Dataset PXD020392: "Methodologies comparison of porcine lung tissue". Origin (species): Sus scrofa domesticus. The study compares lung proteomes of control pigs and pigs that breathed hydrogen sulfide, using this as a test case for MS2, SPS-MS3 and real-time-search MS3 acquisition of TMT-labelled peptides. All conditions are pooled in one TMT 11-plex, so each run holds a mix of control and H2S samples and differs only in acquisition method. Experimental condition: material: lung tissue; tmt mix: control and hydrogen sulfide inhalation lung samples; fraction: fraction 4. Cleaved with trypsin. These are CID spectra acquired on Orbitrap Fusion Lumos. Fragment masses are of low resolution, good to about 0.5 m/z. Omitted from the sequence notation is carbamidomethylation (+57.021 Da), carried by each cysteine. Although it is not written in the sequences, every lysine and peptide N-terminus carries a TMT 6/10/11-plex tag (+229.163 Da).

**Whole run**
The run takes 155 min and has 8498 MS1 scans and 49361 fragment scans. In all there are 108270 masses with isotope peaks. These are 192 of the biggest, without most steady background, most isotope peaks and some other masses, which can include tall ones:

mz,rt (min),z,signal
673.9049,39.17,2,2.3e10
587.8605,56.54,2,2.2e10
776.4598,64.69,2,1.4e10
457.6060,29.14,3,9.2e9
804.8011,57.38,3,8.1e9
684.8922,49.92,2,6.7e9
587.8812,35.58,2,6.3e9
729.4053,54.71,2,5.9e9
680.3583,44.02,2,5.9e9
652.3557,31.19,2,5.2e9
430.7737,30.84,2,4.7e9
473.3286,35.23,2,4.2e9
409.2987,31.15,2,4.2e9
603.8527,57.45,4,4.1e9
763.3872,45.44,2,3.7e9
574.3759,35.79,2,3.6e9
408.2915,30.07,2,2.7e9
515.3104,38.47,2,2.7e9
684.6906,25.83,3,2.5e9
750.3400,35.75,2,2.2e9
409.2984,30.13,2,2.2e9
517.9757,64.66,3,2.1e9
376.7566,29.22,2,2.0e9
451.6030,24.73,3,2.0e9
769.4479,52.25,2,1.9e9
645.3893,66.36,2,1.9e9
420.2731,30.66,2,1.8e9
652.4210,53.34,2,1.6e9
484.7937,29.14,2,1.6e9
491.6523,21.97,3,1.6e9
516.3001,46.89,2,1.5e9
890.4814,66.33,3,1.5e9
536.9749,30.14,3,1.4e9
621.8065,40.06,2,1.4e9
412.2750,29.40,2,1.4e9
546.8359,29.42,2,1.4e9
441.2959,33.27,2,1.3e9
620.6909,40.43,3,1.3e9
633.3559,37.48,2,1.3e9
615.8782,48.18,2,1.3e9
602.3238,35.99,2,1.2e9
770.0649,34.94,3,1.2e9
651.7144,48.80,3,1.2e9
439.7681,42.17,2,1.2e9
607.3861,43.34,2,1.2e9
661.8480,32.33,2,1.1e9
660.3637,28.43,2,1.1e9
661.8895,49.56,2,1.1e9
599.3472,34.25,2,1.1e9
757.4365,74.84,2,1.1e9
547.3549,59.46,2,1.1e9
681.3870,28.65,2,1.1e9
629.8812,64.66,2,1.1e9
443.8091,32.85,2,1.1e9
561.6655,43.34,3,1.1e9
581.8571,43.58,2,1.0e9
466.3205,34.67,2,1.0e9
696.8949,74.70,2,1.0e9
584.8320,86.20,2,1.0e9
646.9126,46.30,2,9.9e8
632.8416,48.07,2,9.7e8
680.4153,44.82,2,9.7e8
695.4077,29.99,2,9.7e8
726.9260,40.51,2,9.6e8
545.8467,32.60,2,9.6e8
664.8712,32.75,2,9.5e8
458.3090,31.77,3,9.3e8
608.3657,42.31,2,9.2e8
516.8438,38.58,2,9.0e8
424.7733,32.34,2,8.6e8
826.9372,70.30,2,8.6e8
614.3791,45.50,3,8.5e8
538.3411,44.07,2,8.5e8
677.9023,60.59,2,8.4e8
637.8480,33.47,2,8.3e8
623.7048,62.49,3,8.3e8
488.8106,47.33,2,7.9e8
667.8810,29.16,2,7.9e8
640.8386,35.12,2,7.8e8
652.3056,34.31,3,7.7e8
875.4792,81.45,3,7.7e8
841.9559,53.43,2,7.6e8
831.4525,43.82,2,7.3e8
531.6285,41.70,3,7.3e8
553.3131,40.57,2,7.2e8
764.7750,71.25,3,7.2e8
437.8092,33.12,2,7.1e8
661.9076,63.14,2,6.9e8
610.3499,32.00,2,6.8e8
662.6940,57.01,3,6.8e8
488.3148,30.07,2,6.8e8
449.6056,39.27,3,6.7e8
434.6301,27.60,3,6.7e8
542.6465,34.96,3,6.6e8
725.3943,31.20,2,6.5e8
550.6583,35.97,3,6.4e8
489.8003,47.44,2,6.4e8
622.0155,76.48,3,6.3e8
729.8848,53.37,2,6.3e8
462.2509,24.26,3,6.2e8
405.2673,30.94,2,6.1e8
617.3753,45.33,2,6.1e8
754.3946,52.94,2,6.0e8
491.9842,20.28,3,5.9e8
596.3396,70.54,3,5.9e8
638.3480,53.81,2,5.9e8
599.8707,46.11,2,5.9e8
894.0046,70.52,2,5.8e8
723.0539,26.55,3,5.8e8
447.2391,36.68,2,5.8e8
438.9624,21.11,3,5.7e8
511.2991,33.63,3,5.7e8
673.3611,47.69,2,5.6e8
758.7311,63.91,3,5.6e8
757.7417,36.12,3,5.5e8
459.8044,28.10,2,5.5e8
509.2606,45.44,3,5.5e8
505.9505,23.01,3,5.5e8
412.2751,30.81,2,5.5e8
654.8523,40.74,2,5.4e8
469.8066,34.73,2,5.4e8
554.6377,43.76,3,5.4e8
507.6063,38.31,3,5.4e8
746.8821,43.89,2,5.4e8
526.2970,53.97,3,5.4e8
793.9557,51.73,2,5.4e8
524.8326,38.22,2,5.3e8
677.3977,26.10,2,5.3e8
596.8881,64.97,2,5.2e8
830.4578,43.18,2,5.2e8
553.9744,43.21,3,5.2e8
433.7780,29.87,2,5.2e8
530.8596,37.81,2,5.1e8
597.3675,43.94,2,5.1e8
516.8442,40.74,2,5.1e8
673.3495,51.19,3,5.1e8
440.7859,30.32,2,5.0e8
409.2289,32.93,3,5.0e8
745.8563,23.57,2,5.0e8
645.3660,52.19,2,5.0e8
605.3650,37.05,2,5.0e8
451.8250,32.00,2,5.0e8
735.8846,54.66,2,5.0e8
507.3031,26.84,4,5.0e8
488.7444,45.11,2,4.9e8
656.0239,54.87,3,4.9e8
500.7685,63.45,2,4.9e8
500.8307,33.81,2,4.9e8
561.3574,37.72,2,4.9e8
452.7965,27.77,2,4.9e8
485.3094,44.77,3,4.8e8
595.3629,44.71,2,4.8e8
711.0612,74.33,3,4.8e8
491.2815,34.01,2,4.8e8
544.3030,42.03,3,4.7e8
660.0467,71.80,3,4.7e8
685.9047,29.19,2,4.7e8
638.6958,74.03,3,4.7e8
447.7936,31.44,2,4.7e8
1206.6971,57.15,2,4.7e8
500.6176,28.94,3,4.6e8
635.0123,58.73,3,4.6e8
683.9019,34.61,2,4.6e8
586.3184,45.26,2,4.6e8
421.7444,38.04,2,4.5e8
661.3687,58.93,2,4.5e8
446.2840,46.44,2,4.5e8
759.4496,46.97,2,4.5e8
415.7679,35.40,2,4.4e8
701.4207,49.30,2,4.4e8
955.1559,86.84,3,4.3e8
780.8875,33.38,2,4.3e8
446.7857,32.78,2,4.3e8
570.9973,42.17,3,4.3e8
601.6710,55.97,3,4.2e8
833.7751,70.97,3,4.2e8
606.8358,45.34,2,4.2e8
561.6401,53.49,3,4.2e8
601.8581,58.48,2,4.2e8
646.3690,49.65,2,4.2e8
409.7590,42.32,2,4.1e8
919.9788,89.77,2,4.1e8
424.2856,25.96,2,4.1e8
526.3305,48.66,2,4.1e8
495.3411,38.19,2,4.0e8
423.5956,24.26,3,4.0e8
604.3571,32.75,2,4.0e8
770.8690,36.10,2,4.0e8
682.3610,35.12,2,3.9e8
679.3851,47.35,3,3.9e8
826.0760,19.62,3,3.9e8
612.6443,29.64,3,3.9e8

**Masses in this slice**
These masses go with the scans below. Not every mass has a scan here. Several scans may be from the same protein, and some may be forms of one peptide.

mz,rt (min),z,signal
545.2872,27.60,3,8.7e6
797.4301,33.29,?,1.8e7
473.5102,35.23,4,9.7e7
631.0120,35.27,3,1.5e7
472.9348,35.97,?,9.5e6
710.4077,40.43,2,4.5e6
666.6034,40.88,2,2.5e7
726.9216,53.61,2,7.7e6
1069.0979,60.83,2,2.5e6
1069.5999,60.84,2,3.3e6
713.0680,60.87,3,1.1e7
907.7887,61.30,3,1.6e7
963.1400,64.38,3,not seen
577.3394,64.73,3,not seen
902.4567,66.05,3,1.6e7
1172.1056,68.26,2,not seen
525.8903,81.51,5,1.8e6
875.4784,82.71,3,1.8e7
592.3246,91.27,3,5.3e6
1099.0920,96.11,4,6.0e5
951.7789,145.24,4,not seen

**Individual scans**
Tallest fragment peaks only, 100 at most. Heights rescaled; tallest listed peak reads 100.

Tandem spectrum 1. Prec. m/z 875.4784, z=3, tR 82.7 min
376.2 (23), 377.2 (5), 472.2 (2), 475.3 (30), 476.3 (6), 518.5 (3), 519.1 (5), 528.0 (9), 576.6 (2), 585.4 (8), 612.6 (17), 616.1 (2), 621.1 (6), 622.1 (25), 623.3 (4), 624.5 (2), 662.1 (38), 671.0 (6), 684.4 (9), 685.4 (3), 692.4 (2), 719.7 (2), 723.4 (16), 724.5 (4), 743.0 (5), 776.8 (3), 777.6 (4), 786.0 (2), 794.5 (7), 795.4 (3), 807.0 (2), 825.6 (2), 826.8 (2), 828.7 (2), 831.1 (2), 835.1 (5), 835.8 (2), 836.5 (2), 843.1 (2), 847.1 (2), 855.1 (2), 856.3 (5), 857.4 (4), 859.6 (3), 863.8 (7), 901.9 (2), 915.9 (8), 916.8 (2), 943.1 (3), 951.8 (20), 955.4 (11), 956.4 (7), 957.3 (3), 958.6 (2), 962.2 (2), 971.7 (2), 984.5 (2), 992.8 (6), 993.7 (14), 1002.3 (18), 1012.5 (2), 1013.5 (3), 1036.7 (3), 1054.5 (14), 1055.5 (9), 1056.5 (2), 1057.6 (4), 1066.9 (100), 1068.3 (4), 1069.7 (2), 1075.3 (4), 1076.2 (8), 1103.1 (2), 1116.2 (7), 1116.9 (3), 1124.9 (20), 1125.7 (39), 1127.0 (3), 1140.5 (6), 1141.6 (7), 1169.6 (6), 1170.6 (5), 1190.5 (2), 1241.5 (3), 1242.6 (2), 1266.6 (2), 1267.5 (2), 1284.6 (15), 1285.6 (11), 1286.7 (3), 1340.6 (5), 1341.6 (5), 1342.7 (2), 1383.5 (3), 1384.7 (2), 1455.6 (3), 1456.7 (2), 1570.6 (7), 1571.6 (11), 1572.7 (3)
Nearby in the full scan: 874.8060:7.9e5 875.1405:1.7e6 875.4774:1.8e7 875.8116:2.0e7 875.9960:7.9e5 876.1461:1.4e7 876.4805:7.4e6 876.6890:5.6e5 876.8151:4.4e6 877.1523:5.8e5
Ranked matches:
1. EILVGDVGQTVDDPYATFVK (confidence 0.99)
From: Cofilin-1 (CFL1, P10668)
Fragment assignments:
- y1, 376.2
- y1 iso1, 377.2
- b2, 472.2
- y2, 475.3
- y2 iso1, 476.3
- y7++, 528.0
- b3, 585.4
- y3, 622.1
- b11-H2O++, 662.1
- b11++, 671.0
- b4, 684.4
- b4 iso1, 685.4
- y4, 723.4
- y4 iso1, 724.5
- y11++, 743.0
- b13++, 786.0
- y5, 794.5
- y5 iso1, 795.4
- y12++, 807.0
- b6, 856.3
- b15++, 915.9
- b16++, 951.8
- b7, 955.4
- b7 iso1, 956.4
- b17++, 1002.3
- b8, 1012.5
- y7, 1054.5
- y7 iso1, 1055.5
- b18-H2O++, 1066.9
- b9, 1140.5
- y8, 1169.6
- y8 iso1, 1170.6
- y9-H2O, 1266.6
- y9-H2O iso1, 1267.5
- y9, 1284.6
- y9 iso1, 1285.6

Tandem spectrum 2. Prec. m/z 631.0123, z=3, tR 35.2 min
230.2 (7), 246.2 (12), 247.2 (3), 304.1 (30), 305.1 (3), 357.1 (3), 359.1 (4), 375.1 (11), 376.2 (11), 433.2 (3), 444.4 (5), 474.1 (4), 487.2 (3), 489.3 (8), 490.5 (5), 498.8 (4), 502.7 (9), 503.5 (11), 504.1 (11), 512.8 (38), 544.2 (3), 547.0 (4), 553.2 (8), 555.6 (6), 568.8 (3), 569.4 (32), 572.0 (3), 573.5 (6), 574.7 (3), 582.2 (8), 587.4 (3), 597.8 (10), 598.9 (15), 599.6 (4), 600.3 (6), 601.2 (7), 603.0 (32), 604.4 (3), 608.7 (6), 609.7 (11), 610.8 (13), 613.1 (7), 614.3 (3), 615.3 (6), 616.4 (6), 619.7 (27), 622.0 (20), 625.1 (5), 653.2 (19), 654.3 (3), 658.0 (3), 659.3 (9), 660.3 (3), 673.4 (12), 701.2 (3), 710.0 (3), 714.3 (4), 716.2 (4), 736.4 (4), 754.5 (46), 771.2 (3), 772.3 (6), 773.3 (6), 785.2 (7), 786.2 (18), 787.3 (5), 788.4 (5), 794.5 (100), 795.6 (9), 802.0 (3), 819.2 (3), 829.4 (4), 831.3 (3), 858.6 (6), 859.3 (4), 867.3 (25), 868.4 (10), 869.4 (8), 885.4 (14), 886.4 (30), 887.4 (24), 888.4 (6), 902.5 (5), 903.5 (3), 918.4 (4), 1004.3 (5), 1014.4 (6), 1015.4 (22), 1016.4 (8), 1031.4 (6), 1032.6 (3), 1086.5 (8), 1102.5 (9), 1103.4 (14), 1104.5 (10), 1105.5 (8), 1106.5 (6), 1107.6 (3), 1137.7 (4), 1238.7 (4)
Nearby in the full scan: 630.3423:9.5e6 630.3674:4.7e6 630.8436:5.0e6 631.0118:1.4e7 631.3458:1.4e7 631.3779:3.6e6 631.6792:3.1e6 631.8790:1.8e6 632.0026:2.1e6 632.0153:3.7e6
Ranked matches:
1. GTTLALTHITPHDER (confidence 0.99)
From: Cell surface glycoprotein MUC18 (A0A8D1FWI8)
Fragment assignments:
- y2, 304.1
- b3, 489.3
- y8++, 502.7
- b8++, 512.8
- y9++, 553.2
- b9++, 569.4
- y10++, 609.7
- b10-H2O++, 610.8
- b10++, 619.7
- y5, 653.2
- y5 iso1, 654.3
- b11-H2O++, 659.3
- b5, 673.4
- y6, 754.5
- b13++, 794.5
- y7, 867.3
- y7 iso1, 868.4
- y8, 1004.3
- b9, 1137.7
- b10, 1238.7

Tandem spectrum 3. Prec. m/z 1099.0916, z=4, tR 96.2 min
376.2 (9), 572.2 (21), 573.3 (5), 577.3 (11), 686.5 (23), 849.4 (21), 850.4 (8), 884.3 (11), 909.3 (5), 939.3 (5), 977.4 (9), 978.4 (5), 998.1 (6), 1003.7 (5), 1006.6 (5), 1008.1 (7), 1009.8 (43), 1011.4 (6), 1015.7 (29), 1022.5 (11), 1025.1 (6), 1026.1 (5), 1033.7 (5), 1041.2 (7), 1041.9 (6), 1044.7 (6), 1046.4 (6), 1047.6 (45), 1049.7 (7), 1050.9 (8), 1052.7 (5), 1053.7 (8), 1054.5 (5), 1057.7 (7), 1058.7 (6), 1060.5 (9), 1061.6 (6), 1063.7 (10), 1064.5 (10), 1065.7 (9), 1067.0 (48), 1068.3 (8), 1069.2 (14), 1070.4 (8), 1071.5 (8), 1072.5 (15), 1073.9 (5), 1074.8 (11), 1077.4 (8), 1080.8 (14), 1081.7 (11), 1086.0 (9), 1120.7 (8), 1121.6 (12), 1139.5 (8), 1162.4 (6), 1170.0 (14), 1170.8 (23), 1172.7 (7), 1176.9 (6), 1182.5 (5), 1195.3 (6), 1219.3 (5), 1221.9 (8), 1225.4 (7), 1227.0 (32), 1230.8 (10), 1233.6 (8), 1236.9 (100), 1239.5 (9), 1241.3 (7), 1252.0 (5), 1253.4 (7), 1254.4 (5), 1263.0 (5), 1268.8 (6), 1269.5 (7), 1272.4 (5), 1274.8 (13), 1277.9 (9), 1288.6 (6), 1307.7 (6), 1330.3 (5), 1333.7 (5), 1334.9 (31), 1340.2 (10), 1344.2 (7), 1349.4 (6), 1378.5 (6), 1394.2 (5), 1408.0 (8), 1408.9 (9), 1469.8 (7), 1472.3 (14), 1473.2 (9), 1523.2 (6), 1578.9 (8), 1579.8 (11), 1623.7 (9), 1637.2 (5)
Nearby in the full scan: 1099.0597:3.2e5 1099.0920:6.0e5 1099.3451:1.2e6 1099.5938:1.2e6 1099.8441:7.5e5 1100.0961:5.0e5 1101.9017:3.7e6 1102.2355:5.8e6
Ranked matches:
1. SFLPPLPSSVQNLAHPPEVVLTDFQTLDGSQYNPVK (confidence 0.99)
From: Bifunctional coenzyme A synthase (COASY, Q8MIR4)
Fragment assignments:
- y1, 376.2
- y3, 572.2
- y3 iso1, 573.3
- b3, 577.3
- y4, 686.5
- y5, 849.4
- y5 iso1, 850.4
- b6, 884.3
- y6, 977.4
- y6 iso1, 978.4
- b17++, 1006.6
- y7-H2O, 1046.4
- y26+++ or y7-NH3, 1047.6
- y7, 1064.5
- b19++, 1120.7
- y8, 1121.6
- b20++, 1170.0
- b21++, 1227.0
- y21++, 1288.6
- b23++, 1334.9
- b25++, 1472.3
- y12, 1578.9
- b27++, 1579.8

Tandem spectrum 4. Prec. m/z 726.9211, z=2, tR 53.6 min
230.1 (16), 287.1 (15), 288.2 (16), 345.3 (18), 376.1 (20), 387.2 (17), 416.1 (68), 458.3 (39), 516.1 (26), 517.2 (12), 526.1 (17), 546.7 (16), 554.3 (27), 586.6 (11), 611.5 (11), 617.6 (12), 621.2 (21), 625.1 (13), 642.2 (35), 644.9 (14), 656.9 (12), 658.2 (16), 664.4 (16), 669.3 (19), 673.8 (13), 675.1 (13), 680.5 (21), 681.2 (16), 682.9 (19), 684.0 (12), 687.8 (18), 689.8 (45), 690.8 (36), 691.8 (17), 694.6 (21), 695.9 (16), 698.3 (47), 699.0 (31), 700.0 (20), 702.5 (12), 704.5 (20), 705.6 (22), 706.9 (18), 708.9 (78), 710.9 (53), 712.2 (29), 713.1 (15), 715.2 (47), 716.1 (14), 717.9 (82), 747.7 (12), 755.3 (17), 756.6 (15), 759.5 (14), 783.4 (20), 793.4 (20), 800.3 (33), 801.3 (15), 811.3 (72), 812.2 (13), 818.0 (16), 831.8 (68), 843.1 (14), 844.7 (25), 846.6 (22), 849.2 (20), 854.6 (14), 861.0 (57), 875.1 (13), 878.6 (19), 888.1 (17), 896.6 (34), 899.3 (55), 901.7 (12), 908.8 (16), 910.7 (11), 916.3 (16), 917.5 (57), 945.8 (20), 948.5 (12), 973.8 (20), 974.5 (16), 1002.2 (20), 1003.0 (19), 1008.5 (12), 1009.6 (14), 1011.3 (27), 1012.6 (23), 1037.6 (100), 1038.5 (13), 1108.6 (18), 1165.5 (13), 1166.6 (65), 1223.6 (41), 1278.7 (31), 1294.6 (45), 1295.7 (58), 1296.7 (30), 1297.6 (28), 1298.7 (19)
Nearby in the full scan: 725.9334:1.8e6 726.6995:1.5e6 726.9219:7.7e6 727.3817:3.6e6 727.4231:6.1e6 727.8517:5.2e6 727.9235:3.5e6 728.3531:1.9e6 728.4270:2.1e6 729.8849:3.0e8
Ranked matches:
1. GPGLGSLPEAGLR (confidence 0.99)
From: Glutaminyl-peptide cyclotransferase-like protein (A0A8D1AQP6)
Fragment assignments:
- b1, 287.1
- y2, 288.2
- y3, 345.3
- y4, 416.1
- a4 or y11-H2O++, 526.1
- b4, 554.3
- y6, 642.2
- b6, 698.3
- parent-H2O++, 717.9
- y7, 755.3
- b7-H2O, 793.4
- b7, 811.3
- b7 iso1, 812.2
- y9, 899.3
- y10, 1012.6
- b9, 1037.6
- b9 iso1, 1038.5
- b10, 1108.6
- b11, 1165.5
- y12, 1166.6
- b12, 1278.7

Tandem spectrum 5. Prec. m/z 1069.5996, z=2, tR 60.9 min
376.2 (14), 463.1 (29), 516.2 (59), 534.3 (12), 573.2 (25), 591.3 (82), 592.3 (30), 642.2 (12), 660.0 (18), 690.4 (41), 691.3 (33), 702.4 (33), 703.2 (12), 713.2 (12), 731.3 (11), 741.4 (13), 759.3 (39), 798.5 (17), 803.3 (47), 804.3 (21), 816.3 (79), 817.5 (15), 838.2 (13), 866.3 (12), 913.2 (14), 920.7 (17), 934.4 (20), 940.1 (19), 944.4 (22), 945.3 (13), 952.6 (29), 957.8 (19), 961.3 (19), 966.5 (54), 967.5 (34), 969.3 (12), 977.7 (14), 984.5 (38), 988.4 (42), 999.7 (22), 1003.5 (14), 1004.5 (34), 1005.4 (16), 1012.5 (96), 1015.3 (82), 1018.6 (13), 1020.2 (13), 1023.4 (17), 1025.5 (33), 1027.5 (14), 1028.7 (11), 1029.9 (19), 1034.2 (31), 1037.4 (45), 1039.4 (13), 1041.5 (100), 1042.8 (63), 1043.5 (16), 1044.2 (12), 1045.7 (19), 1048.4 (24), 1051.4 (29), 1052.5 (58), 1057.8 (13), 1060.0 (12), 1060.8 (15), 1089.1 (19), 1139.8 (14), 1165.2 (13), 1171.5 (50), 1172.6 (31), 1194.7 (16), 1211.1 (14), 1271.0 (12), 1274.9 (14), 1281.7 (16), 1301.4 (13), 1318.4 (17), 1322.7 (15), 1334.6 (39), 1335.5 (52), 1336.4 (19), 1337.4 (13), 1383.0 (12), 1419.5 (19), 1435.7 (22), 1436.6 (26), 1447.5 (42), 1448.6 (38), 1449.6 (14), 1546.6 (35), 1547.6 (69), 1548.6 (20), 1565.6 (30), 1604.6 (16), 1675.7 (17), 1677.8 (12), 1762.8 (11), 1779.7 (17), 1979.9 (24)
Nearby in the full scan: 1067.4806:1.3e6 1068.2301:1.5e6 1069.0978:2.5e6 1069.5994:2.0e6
Ranked matches:
1. ETLENQN(+0.98)LYLVGASK (confidence 0.45)
2. ETLENQNLYLVGASK via the M+1 peak (confidence 0.40)
The 1 Da shift has two readings: isotope or deamidation.
From: Anoctamin (ANO10, F1SRD2)
Fragment assignments (first sequence):
- y1, 376.2
- y2, 463.1
- y3, 534.3
- b3, 573.2
- y4, 591.3
- y4 iso1, 592.3
- y5, 690.4
- b4, 702.4
- b4 iso1, 703.2
- b5-H2O, 798.5
- y6, 803.3
- y6 iso1, 804.3
- b5, 816.3
- b5 iso1, 817.5
- b6, 944.4
- b6 iso1, 945.3
- y7, 966.5
- y7 iso1, 967.5
- y9, 1194.7
- y10, 1322.7
- b9, 1335.5
- b9 iso1, 1336.4
- y11, 1436.6
- b11, 1547.6
- b11 iso1, 1548.6
- y12, 1565.6
- b12, 1604.6
- b13, 1675.7
- b14, 1762.8
- y14, 1779.7

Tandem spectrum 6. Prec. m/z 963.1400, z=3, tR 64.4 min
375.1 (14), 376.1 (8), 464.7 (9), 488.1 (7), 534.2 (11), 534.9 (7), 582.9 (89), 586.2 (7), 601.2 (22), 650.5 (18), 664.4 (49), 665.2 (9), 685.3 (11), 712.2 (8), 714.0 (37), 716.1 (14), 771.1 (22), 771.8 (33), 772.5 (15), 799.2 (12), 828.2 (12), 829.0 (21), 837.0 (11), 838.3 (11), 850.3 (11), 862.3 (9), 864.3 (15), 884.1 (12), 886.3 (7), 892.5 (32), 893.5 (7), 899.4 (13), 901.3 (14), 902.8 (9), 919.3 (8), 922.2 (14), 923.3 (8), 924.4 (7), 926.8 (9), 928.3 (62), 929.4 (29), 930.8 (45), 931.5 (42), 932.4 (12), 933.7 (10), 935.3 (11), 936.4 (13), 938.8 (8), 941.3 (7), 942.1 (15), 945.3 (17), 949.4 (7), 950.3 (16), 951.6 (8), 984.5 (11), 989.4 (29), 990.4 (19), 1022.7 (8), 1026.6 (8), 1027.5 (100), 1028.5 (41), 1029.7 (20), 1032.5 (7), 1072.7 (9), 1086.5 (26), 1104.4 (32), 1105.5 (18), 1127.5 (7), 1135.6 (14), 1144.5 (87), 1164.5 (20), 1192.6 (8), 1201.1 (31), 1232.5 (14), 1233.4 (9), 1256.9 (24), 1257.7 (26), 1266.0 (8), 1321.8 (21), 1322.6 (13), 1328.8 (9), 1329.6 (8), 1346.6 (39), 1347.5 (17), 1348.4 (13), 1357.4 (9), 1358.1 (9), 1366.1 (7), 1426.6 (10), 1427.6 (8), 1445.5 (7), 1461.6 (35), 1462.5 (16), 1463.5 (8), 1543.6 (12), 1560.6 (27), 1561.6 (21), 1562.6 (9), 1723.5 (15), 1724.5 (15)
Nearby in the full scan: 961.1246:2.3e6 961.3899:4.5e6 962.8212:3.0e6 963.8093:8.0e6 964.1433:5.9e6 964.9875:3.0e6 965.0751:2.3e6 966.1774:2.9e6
Ranked matches:
1. EGLGVNEVHYVDNQDCIDLIEAR (confidence 0.99)
From: Unconventional myosin-VI (MYO6, Q29122)
Fragment assignments:
- y3, 375.1
- y4, 488.1
- b9++, 582.9
- b4, 586.2
- y5, 601.2
- b10++, 664.4
- b5, 685.3
- b11++, 714.0
- b12++, 771.8
- b6, 799.2
- b13++, 828.2
- y14++, 862.3
- b14++, 892.5
- b7, 928.3
- b7 iso1, 929.4
- y15++, 930.8
- b15++, 950.3
- y8, 989.4
- y8 iso1, 990.4
- b8, 1027.5
- b8 iso1, 1028.5
- b17++ or y9-H2O, 1086.5
- y9, 1104.4
- y9 iso1, 1105.5
- b18++, 1144.5
- b9, 1164.5
- y10, 1232.5
- y10 iso1, 1233.4
- b20++, 1256.9
- b21++, 1321.8
- y11, 1346.6
- y11 iso1, 1347.5
- b22++, 1357.4
- b11, 1426.6
- b11 iso1, 1427.6
- y12, 1461.6
- y12 iso1, 1462.5
- y13-NH3, 1543.6
- y13, 1560.6
- y13 iso1, 1561.6

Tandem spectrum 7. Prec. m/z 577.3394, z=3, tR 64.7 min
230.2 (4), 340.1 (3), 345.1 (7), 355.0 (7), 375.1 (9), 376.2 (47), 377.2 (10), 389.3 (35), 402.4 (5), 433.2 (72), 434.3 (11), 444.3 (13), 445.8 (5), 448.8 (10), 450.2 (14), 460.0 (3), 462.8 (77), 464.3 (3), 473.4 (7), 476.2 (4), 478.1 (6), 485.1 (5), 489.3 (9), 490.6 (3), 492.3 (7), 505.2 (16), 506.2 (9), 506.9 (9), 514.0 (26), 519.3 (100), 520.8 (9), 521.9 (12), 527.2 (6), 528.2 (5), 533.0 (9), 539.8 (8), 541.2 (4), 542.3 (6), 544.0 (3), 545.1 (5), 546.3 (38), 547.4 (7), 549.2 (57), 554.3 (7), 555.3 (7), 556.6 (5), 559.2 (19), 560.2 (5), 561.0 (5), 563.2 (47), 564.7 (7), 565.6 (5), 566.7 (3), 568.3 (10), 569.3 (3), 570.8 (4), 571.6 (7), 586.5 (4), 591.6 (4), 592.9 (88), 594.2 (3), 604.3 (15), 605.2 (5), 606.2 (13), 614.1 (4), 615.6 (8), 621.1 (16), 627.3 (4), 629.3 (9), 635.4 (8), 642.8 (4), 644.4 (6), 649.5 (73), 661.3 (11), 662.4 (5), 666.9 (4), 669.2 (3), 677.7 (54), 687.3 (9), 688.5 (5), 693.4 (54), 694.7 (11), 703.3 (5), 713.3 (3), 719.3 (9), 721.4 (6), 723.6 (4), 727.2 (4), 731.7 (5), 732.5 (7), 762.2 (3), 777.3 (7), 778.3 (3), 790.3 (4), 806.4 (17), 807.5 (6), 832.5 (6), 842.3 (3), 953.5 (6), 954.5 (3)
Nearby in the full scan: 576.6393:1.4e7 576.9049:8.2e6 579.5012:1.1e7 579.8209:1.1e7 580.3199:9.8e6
Ranked matches:
1. DTPPHFLFLGK (confidence 0.99)
From: MHC class II antigen (SLA-DRB, A0A0B6VR26)
Fragment assignments:
- b1, 345.1
- y1, 376.2
- y1 iso1, 377.2
- b5++, 389.3
- y2, 433.2
- y2 iso1, 434.3
- b6++, 462.8
- b7++, 519.3
- y3, 546.3
- y3 iso1, 547.4
- b8++, 592.9
- y8++, 594.2
- y9++, 642.8
- b9++, 649.5
- b10++, 677.7
- y4 or y10++, 693.4
- b5, 777.3
- b5 iso1, 778.3
- y5, 806.4
- y5 iso1, 807.5
- y6, 953.5
- y6 iso1, 954.5

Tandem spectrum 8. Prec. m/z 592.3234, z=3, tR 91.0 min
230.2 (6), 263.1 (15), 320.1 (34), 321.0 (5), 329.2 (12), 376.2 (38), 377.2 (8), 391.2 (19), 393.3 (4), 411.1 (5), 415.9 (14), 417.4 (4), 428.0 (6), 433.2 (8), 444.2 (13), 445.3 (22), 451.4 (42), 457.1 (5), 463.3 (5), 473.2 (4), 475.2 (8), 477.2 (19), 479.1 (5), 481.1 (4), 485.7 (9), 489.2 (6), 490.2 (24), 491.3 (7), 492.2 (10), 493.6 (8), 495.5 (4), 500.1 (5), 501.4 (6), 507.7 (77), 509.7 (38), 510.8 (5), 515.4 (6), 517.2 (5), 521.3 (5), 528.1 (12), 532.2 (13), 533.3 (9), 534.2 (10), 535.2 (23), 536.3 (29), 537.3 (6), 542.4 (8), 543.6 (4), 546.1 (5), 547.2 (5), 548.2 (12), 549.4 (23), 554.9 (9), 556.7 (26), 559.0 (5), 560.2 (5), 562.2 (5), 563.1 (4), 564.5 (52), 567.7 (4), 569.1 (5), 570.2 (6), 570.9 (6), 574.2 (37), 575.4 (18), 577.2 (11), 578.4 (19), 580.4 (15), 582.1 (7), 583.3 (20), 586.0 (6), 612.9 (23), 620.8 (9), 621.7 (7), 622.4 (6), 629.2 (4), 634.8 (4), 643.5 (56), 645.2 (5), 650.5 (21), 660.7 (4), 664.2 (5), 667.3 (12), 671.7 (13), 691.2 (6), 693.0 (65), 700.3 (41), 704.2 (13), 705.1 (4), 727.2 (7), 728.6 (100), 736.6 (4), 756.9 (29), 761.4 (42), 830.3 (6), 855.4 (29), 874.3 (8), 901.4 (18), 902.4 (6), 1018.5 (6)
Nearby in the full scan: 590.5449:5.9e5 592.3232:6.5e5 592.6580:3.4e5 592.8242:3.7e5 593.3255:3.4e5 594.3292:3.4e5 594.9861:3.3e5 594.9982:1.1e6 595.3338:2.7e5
Ranked matches:
1. IPNIYAIGDVVAGPM(+15.99) (confidence 0.70)
2. IPNIYAIGDVVAGP(+15.99)M (confidence 0.15)
The fragments leave the site open.
From: Dihydrolipoyl dehydrogenase, mitochondrial (DLD, P09623)
Fragment assignments (first sequence):
- y2, 263.1
- y3, 320.1
- y4, 391.2
- y5, 490.2
- y5 iso1, 491.3
- b7++, 507.7
- b8++ or b3-H2O, 536.3
- b10++, 643.5
- b4-NH3, 650.5
- b4, 667.3
- b11++, 693.0
- y7, 704.2
- y7 iso1, 705.1
- b12++, 728.6
- b13++, 756.9
- y8, 761.4
- y9, 874.3
- b6, 901.4
- b6 iso1, 902.4

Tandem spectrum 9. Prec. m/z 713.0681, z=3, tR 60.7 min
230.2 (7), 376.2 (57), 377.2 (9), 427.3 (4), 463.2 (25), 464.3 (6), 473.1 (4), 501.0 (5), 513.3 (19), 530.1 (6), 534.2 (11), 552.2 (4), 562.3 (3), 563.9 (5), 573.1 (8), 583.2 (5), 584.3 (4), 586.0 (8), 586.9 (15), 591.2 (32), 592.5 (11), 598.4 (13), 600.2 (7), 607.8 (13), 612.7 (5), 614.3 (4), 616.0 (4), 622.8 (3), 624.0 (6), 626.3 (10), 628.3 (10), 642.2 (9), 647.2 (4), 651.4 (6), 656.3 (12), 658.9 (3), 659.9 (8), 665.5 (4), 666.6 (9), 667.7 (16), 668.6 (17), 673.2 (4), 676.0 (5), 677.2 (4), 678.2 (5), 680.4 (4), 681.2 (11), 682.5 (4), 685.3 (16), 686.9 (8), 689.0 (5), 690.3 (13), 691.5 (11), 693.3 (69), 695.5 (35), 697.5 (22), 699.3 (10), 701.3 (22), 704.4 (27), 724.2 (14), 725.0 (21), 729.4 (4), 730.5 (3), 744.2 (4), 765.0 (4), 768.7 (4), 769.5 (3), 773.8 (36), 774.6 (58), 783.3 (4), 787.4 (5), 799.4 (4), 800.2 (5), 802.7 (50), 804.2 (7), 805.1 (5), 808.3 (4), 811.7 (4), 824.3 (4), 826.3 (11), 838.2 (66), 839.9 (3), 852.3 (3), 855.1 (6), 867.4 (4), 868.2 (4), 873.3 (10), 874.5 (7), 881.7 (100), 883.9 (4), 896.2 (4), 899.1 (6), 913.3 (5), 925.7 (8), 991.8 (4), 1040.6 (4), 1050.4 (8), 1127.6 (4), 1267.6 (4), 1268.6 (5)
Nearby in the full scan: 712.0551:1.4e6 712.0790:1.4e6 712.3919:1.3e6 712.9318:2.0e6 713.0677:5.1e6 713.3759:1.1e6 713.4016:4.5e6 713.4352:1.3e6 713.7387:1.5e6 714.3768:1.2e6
Ranked matches:
1. ETLENQNLYLVGASK (confidence 0.99)
From: Anoctamin (ANO10, F1SRD2)
Fragment assignments:
- y1, 376.2
- y1 iso1, 377.2
- y2, 463.2
- y2 iso1, 464.3
- y3, 534.2
- b3, 573.1
- y4, 591.2
- b9++, 667.7
- y5, 690.3
- b10++, 724.2
- b11++, 773.8
- b12++, 802.7
- b13++, 838.2
- b14++, 881.7

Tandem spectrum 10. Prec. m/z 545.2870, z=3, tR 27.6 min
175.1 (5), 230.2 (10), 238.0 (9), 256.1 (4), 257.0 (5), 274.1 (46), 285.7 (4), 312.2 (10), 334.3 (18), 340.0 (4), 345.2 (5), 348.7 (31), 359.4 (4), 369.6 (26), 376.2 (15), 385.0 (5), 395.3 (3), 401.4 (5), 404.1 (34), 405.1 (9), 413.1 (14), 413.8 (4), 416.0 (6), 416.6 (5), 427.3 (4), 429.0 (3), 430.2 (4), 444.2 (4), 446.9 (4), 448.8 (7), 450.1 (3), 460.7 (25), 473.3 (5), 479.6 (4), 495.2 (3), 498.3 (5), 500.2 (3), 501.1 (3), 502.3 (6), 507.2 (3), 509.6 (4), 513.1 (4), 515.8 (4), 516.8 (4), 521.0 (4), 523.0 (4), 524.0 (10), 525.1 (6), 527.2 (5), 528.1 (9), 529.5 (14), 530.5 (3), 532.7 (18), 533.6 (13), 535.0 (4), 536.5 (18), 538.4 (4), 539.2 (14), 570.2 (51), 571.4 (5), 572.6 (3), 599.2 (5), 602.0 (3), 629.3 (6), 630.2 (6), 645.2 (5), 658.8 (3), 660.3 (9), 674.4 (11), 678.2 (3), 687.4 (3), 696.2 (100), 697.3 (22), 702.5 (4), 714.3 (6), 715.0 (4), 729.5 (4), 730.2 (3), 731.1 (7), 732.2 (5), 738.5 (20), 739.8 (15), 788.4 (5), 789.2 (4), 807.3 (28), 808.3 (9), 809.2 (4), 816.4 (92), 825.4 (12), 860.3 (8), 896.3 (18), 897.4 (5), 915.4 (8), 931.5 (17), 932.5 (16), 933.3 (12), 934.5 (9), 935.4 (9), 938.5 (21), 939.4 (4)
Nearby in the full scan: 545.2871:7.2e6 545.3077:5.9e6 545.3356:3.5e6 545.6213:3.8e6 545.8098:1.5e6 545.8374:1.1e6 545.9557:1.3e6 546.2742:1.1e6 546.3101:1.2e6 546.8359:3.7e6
Ranked matches:
1. DPQPASLPTADHR (confidence 0.99)
From: FAM234A/B beta-propeller domain-containing protein (A0A8D2BQY8)
Fragment assignments:
- y1, 175.1
- y2, 312.2
- b1, 345.2
- y6++, 348.7
- b6-H2O++, 404.1
- b6++, 413.1
- y3, 427.3
- b7-H2O++, 460.7
- y4, 498.3
- y10++, 532.7
- b3, 570.2
- y5, 599.2
- y6, 696.2
- y6 iso1, 697.3
- b5, 738.5
- b6-H2O, 807.3
- b6-H2O iso1, 808.3
- b6, 825.4
- y8, 896.3
- y8 iso1, 897.4
- b7, 938.5
- b7 iso1, 939.4

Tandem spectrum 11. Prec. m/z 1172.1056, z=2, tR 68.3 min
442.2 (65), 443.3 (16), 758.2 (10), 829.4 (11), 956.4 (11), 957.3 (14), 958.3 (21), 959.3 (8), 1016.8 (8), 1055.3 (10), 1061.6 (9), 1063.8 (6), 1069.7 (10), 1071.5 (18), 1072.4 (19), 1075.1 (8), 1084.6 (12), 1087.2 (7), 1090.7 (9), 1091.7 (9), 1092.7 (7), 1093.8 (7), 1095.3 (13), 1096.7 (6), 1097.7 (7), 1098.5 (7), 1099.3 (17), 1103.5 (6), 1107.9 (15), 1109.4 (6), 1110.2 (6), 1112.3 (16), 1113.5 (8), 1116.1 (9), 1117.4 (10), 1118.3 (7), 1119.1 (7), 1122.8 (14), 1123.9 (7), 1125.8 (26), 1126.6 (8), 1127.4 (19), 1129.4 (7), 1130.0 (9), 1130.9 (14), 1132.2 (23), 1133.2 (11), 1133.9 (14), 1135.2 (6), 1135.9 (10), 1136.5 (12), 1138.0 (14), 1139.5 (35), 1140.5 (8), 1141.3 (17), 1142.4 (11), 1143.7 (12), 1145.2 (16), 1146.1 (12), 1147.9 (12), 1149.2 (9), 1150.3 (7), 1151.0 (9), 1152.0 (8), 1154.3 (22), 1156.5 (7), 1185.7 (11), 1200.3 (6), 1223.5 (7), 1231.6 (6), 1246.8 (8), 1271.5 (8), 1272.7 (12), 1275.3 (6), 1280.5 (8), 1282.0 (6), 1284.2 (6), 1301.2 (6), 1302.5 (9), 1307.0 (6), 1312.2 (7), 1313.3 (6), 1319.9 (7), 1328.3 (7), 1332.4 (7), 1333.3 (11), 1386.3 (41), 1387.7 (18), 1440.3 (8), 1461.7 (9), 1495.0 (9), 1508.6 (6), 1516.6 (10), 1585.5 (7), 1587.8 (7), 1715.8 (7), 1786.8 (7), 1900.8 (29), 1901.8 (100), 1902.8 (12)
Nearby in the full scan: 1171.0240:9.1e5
Ranked matches:
1. IAQ(+0.98)SEAELISDEAQADPGLR (confidence 0.30)
2. IAQSEAELISDEAQ(+0.98)ADPGLR (confidence 0.20)
3. IAQSEAELISDEAQADPGLR via the M+1 peak (confidence 0.05)
The 1 Da shift has two readings: isotope or deamidation.
From: Unconventional myosin-VI (MYO6, Q29122), if the peptide is right
Fragment assignments (first sequence):
- y4, 442.2
- y4 iso1, 443.3
- y9, 956.4
- y10, 1071.5
- b8, 1072.4
- b9, 1185.7
- y12, 1271.5
- b10, 1272.7
- b11, 1387.7
- b12, 1516.6
- b13, 1587.8
- b14, 1715.8
- b15, 1786.8
- b16, 1901.8
- b16 iso1, 1902.8

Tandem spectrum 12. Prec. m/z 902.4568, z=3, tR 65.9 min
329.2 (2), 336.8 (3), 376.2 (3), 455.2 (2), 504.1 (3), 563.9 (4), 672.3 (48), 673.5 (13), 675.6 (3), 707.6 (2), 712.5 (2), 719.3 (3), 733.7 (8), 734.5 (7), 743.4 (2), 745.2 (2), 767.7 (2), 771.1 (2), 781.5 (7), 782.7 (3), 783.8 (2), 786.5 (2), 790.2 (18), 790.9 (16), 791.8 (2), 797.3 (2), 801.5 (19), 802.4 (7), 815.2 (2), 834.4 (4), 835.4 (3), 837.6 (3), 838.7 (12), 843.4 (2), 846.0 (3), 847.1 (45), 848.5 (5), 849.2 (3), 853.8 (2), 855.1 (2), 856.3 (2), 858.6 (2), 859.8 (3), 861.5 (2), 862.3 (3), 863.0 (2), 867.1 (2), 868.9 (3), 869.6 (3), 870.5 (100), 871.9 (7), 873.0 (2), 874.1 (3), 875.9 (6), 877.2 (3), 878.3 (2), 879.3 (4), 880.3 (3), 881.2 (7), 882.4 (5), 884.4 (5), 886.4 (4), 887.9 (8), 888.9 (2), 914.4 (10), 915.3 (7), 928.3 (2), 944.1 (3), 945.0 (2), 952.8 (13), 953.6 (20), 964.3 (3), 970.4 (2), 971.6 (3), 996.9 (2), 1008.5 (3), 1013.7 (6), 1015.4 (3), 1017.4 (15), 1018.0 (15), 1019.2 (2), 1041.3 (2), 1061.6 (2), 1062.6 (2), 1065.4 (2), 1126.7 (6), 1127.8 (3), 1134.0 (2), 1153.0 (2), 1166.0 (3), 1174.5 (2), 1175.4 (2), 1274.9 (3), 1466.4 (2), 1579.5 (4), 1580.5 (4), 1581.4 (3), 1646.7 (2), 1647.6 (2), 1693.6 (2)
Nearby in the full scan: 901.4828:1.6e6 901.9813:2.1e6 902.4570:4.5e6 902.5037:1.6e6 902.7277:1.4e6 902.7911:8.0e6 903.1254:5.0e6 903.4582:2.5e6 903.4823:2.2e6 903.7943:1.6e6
Ranked matches:
1. EMEEESTDDNGILVLEPAQK (confidence 0.99)
From: Cell surface glycoprotein MUC18 (A0A8D1FWI8)
Fragment assignments:
- y1, 376.2
- y4, 672.3
- b12++, 790.2
- y5, 801.5
- y5 iso1, 802.4
- b13++, 847.1
- b5, 877.2
- y6, 914.4
- y6 iso1, 915.3
- b15++, 952.8
- b6, 964.3
- y7, 1013.7
- b16++, 1017.4
- y8, 1126.7
- y8 iso1, 1127.8

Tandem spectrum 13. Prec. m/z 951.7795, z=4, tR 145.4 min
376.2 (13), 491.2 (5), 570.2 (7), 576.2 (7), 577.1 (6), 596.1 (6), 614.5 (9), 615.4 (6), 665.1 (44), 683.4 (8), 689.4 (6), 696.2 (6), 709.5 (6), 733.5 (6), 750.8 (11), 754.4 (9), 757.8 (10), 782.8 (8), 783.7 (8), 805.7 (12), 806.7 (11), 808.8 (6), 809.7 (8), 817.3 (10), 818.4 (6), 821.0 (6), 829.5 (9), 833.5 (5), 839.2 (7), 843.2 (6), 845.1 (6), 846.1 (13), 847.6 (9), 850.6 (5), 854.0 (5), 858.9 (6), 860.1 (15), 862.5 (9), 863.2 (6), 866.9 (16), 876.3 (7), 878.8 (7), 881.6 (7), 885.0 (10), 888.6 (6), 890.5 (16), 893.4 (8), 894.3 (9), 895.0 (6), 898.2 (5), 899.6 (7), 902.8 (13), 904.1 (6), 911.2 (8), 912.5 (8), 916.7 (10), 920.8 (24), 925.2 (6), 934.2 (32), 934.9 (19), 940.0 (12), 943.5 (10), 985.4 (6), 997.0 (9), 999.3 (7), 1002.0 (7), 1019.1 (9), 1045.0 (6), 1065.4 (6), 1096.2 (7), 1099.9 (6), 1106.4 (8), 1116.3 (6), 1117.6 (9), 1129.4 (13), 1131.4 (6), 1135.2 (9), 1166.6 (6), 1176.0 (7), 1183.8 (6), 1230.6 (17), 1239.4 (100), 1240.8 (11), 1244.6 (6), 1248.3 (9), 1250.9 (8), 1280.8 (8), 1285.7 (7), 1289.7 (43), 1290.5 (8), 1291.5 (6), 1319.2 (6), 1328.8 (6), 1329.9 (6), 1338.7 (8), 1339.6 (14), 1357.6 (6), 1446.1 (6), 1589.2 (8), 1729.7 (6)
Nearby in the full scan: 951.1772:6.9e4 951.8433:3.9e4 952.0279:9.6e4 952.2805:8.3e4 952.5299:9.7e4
Ranked matches:
1. NILIATGSEVTPFPGITIDEDTVVSSTGALSLK (confidence 0.99)
From: Dihydrolipoyl dehydrogenase, mitochondrial (DLD, P09623)
Fragment assignments:
- y1, 376.2
- b10++, 614.5
- b11++, 665.1
- b4, 683.4
- y4, 689.4
- b5, 754.4
- b7, 912.5
- b16++, 920.8
- y23++, 1289.7
- b11, 1328.8
- b11 iso1, 1329.9
- y24++, 1338.7

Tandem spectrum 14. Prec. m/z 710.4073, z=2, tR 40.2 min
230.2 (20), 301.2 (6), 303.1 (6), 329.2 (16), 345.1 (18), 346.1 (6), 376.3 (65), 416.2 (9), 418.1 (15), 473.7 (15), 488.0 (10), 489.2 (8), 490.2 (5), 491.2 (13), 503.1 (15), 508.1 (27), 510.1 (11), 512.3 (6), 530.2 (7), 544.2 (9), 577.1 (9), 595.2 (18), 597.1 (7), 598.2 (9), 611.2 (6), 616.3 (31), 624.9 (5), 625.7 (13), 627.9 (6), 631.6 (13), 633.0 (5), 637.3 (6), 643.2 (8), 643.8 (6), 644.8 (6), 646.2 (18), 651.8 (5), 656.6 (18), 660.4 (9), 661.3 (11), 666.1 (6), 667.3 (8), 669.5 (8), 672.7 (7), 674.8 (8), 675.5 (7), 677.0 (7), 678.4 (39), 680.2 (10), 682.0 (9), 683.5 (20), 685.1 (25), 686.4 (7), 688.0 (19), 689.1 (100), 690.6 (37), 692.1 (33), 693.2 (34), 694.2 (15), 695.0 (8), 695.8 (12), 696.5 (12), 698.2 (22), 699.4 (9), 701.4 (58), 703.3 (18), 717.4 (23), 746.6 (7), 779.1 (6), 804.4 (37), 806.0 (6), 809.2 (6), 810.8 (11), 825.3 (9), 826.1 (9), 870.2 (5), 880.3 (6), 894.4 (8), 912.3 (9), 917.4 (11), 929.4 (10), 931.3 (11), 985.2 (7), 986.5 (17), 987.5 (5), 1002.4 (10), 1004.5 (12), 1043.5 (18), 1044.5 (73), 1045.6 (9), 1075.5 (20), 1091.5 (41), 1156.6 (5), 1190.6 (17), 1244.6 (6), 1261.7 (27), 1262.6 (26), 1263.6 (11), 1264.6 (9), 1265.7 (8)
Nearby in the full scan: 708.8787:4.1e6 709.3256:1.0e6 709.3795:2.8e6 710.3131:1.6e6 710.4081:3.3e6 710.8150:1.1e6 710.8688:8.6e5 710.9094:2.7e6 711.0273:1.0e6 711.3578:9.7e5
Ranked matches:
1. VSSLSPEDK (confidence 0.99)
From: Presequence protease, mitochondrial (A0A8D1JP86)
Fragment assignments:
- a1, 301.2
- b1, 329.2
- y1, 376.3
- b2, 416.2
- y2, 491.2
- b3 or y7++, 503.1
- b4, 616.3
- a5, 675.5
- parent-H2O++, 701.4
- b5, 703.3
- y4, 717.4
- y5, 804.4
- y6, 917.4
- b7, 929.4
- y7-H2O, 986.5
- y7, 1004.5
- b8, 1044.5
- b8 iso1, 1045.6
- y8, 1091.5

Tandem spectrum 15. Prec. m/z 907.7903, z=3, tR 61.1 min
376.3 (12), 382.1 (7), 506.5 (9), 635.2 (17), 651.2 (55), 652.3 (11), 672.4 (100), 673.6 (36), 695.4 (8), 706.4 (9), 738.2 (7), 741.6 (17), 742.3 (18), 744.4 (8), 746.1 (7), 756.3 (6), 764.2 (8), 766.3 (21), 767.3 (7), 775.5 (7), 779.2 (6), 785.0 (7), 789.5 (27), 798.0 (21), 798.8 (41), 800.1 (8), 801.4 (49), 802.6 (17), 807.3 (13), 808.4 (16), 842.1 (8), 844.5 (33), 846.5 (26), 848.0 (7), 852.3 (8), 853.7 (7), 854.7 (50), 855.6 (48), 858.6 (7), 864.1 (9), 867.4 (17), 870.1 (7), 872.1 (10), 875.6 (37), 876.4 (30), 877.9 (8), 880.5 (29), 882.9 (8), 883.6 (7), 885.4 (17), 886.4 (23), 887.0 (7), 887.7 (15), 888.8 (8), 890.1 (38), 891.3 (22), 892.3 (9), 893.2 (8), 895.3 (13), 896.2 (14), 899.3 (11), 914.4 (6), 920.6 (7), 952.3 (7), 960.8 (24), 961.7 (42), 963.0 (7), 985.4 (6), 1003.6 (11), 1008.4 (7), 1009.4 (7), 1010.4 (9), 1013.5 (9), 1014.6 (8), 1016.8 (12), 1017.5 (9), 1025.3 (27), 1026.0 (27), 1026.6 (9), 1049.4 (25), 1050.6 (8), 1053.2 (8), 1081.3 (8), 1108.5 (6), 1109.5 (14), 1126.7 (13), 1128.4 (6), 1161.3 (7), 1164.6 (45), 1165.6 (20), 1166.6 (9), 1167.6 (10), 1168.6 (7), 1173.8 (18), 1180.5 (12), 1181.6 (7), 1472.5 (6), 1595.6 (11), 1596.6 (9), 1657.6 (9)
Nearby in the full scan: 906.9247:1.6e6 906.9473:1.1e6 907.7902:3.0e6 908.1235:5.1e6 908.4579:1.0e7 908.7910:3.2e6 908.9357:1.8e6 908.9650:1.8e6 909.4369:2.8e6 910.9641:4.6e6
Against scan 12, the neutral mass is about 16.00 Da heavier. The peaks in common include scan 12's y1, y4, y5, y6, y7 and y8. Moved by the same mass, divided by the ion's charge: that scan's b13++ to 854.7, b15++ to 960.8, b16++ to 1025.3.
Ranked matches:
1. EM(+15.99)EEESTDDNGILVLEPAQK (confidence 0.99)
From: Cell surface glycoprotein MUC18 (A0A8D1FWI8)
Fragment assignments:
- y1, 376.3
- b3, 635.2
- y4, 672.4
- y11++, 706.4
- b4, 764.2
- b12-H2O++, 789.5
- y5, 801.4
- b13++, 854.7
- y6, 914.4
- b15++, 960.8
- y7, 1013.5
- b16++, 1025.3
- b7, 1081.3
- b18++, 1109.5
- y8, 1126.7
- b19-H2O++, 1164.6
- b19++ or y19-NH3++, 1173.8
- b12, 1595.6
- b12 iso1, 1596.6

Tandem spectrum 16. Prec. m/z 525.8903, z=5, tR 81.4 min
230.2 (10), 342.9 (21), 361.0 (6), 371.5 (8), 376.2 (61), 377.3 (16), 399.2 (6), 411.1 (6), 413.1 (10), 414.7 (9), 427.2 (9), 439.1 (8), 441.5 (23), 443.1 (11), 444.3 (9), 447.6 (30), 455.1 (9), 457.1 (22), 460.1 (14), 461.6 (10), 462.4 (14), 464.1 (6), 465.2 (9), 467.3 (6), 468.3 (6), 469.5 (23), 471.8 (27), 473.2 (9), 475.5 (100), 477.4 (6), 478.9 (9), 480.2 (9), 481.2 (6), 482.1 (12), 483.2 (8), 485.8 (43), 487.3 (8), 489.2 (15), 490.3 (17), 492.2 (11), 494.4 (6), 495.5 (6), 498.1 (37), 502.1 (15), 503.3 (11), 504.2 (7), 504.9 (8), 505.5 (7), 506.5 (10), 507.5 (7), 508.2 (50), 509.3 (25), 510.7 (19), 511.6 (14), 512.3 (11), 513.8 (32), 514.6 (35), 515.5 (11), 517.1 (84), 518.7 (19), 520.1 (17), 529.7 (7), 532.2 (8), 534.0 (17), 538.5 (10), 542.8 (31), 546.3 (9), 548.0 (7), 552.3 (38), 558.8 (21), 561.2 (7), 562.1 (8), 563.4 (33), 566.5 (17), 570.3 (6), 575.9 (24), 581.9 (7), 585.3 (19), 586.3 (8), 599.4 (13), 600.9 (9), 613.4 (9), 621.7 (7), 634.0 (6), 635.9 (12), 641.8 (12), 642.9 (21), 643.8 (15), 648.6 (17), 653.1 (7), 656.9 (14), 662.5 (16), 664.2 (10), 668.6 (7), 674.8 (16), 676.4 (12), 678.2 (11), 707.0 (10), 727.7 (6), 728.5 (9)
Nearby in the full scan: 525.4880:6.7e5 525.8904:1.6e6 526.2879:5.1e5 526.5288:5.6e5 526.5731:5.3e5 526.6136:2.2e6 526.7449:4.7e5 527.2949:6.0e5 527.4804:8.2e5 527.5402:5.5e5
Ranked matches: unknown

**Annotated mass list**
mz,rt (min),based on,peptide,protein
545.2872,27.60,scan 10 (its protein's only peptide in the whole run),DPQPASLPTADHR,FAM234A/B beta-propeller domain-containing protein (A0A8D2BQY8) (rests on one peptide)
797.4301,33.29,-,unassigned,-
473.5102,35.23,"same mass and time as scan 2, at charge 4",GTTLALTHITPHDER,Cell surface glycoprotein MUC18 (A0A8D1FWI8)
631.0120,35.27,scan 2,GTTLALTHITPHDER,Cell surface glycoprotein MUC18 (A0A8D1FWI8)
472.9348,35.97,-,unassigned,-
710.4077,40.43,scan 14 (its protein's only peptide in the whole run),VSSLSPEDK,"Presequence protease, mitochondrial (A0A8D1JP86) (rests on one peptide)"
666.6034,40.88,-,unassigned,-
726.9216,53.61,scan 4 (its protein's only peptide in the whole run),GPGLGSLPEAGLR,Glutaminyl-peptide cyclotransferase-like protein (A0A8D1AQP6) (rests on one peptide)
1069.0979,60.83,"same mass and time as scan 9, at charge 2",ETLENQNLYLVGASK,ANO10
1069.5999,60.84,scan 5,ETLENQN(+0.98)LYLVGASK (uncertain),ANO10
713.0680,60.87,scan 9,ETLENQNLYLVGASK,ANO10
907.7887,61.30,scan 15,EM(+15.99)EEESTDDNGILVLEPAQK,Cell surface glycoprotein MUC18 (A0A8D1FWI8)
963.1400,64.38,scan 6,EGLGVNEVHYVDNQDCIDLIEAR,MYO6
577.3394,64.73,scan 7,DTPPHFLFLGK,SLA-DRB
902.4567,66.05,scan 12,EMEEESTDDNGILVLEPAQK,Cell surface glycoprotein MUC18 (A0A8D1FWI8)
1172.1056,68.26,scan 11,IAQ(+0.98)SEAELISDEAQADPGLR (only a guess),"MYO6, if the peptide is right"
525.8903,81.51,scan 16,unassigned,-
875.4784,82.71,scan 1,EILVGDVGQTVDDPYATFVK,CFL1
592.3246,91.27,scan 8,IPNIYAIGDVVAGPM(+15.99) (site uncertain),DLD
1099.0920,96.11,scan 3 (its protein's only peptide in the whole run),SFLPPLPSSVQNLAHPPEVVLTDFQTLDGSQYNPVK,COASY (rests on one peptide)
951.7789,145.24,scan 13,NILIATGSEVTPFPGITIDEDTVVSSTGALSLK,DLD

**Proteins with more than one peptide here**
- Scans 2, 12 and 15: 2 peptides of Cell surface glycoprotein MUC18 (A0A8D1FWI8). These scans cover residues 98-112 and 293-312 of its 638 residues.
- Scans 8 and 13: 2 peptides of Dihydrolipoyl dehydrogenase, mitochondrial (DLD, P09623). These scans cover residues 178-210 and 347-361 of its 509 residues.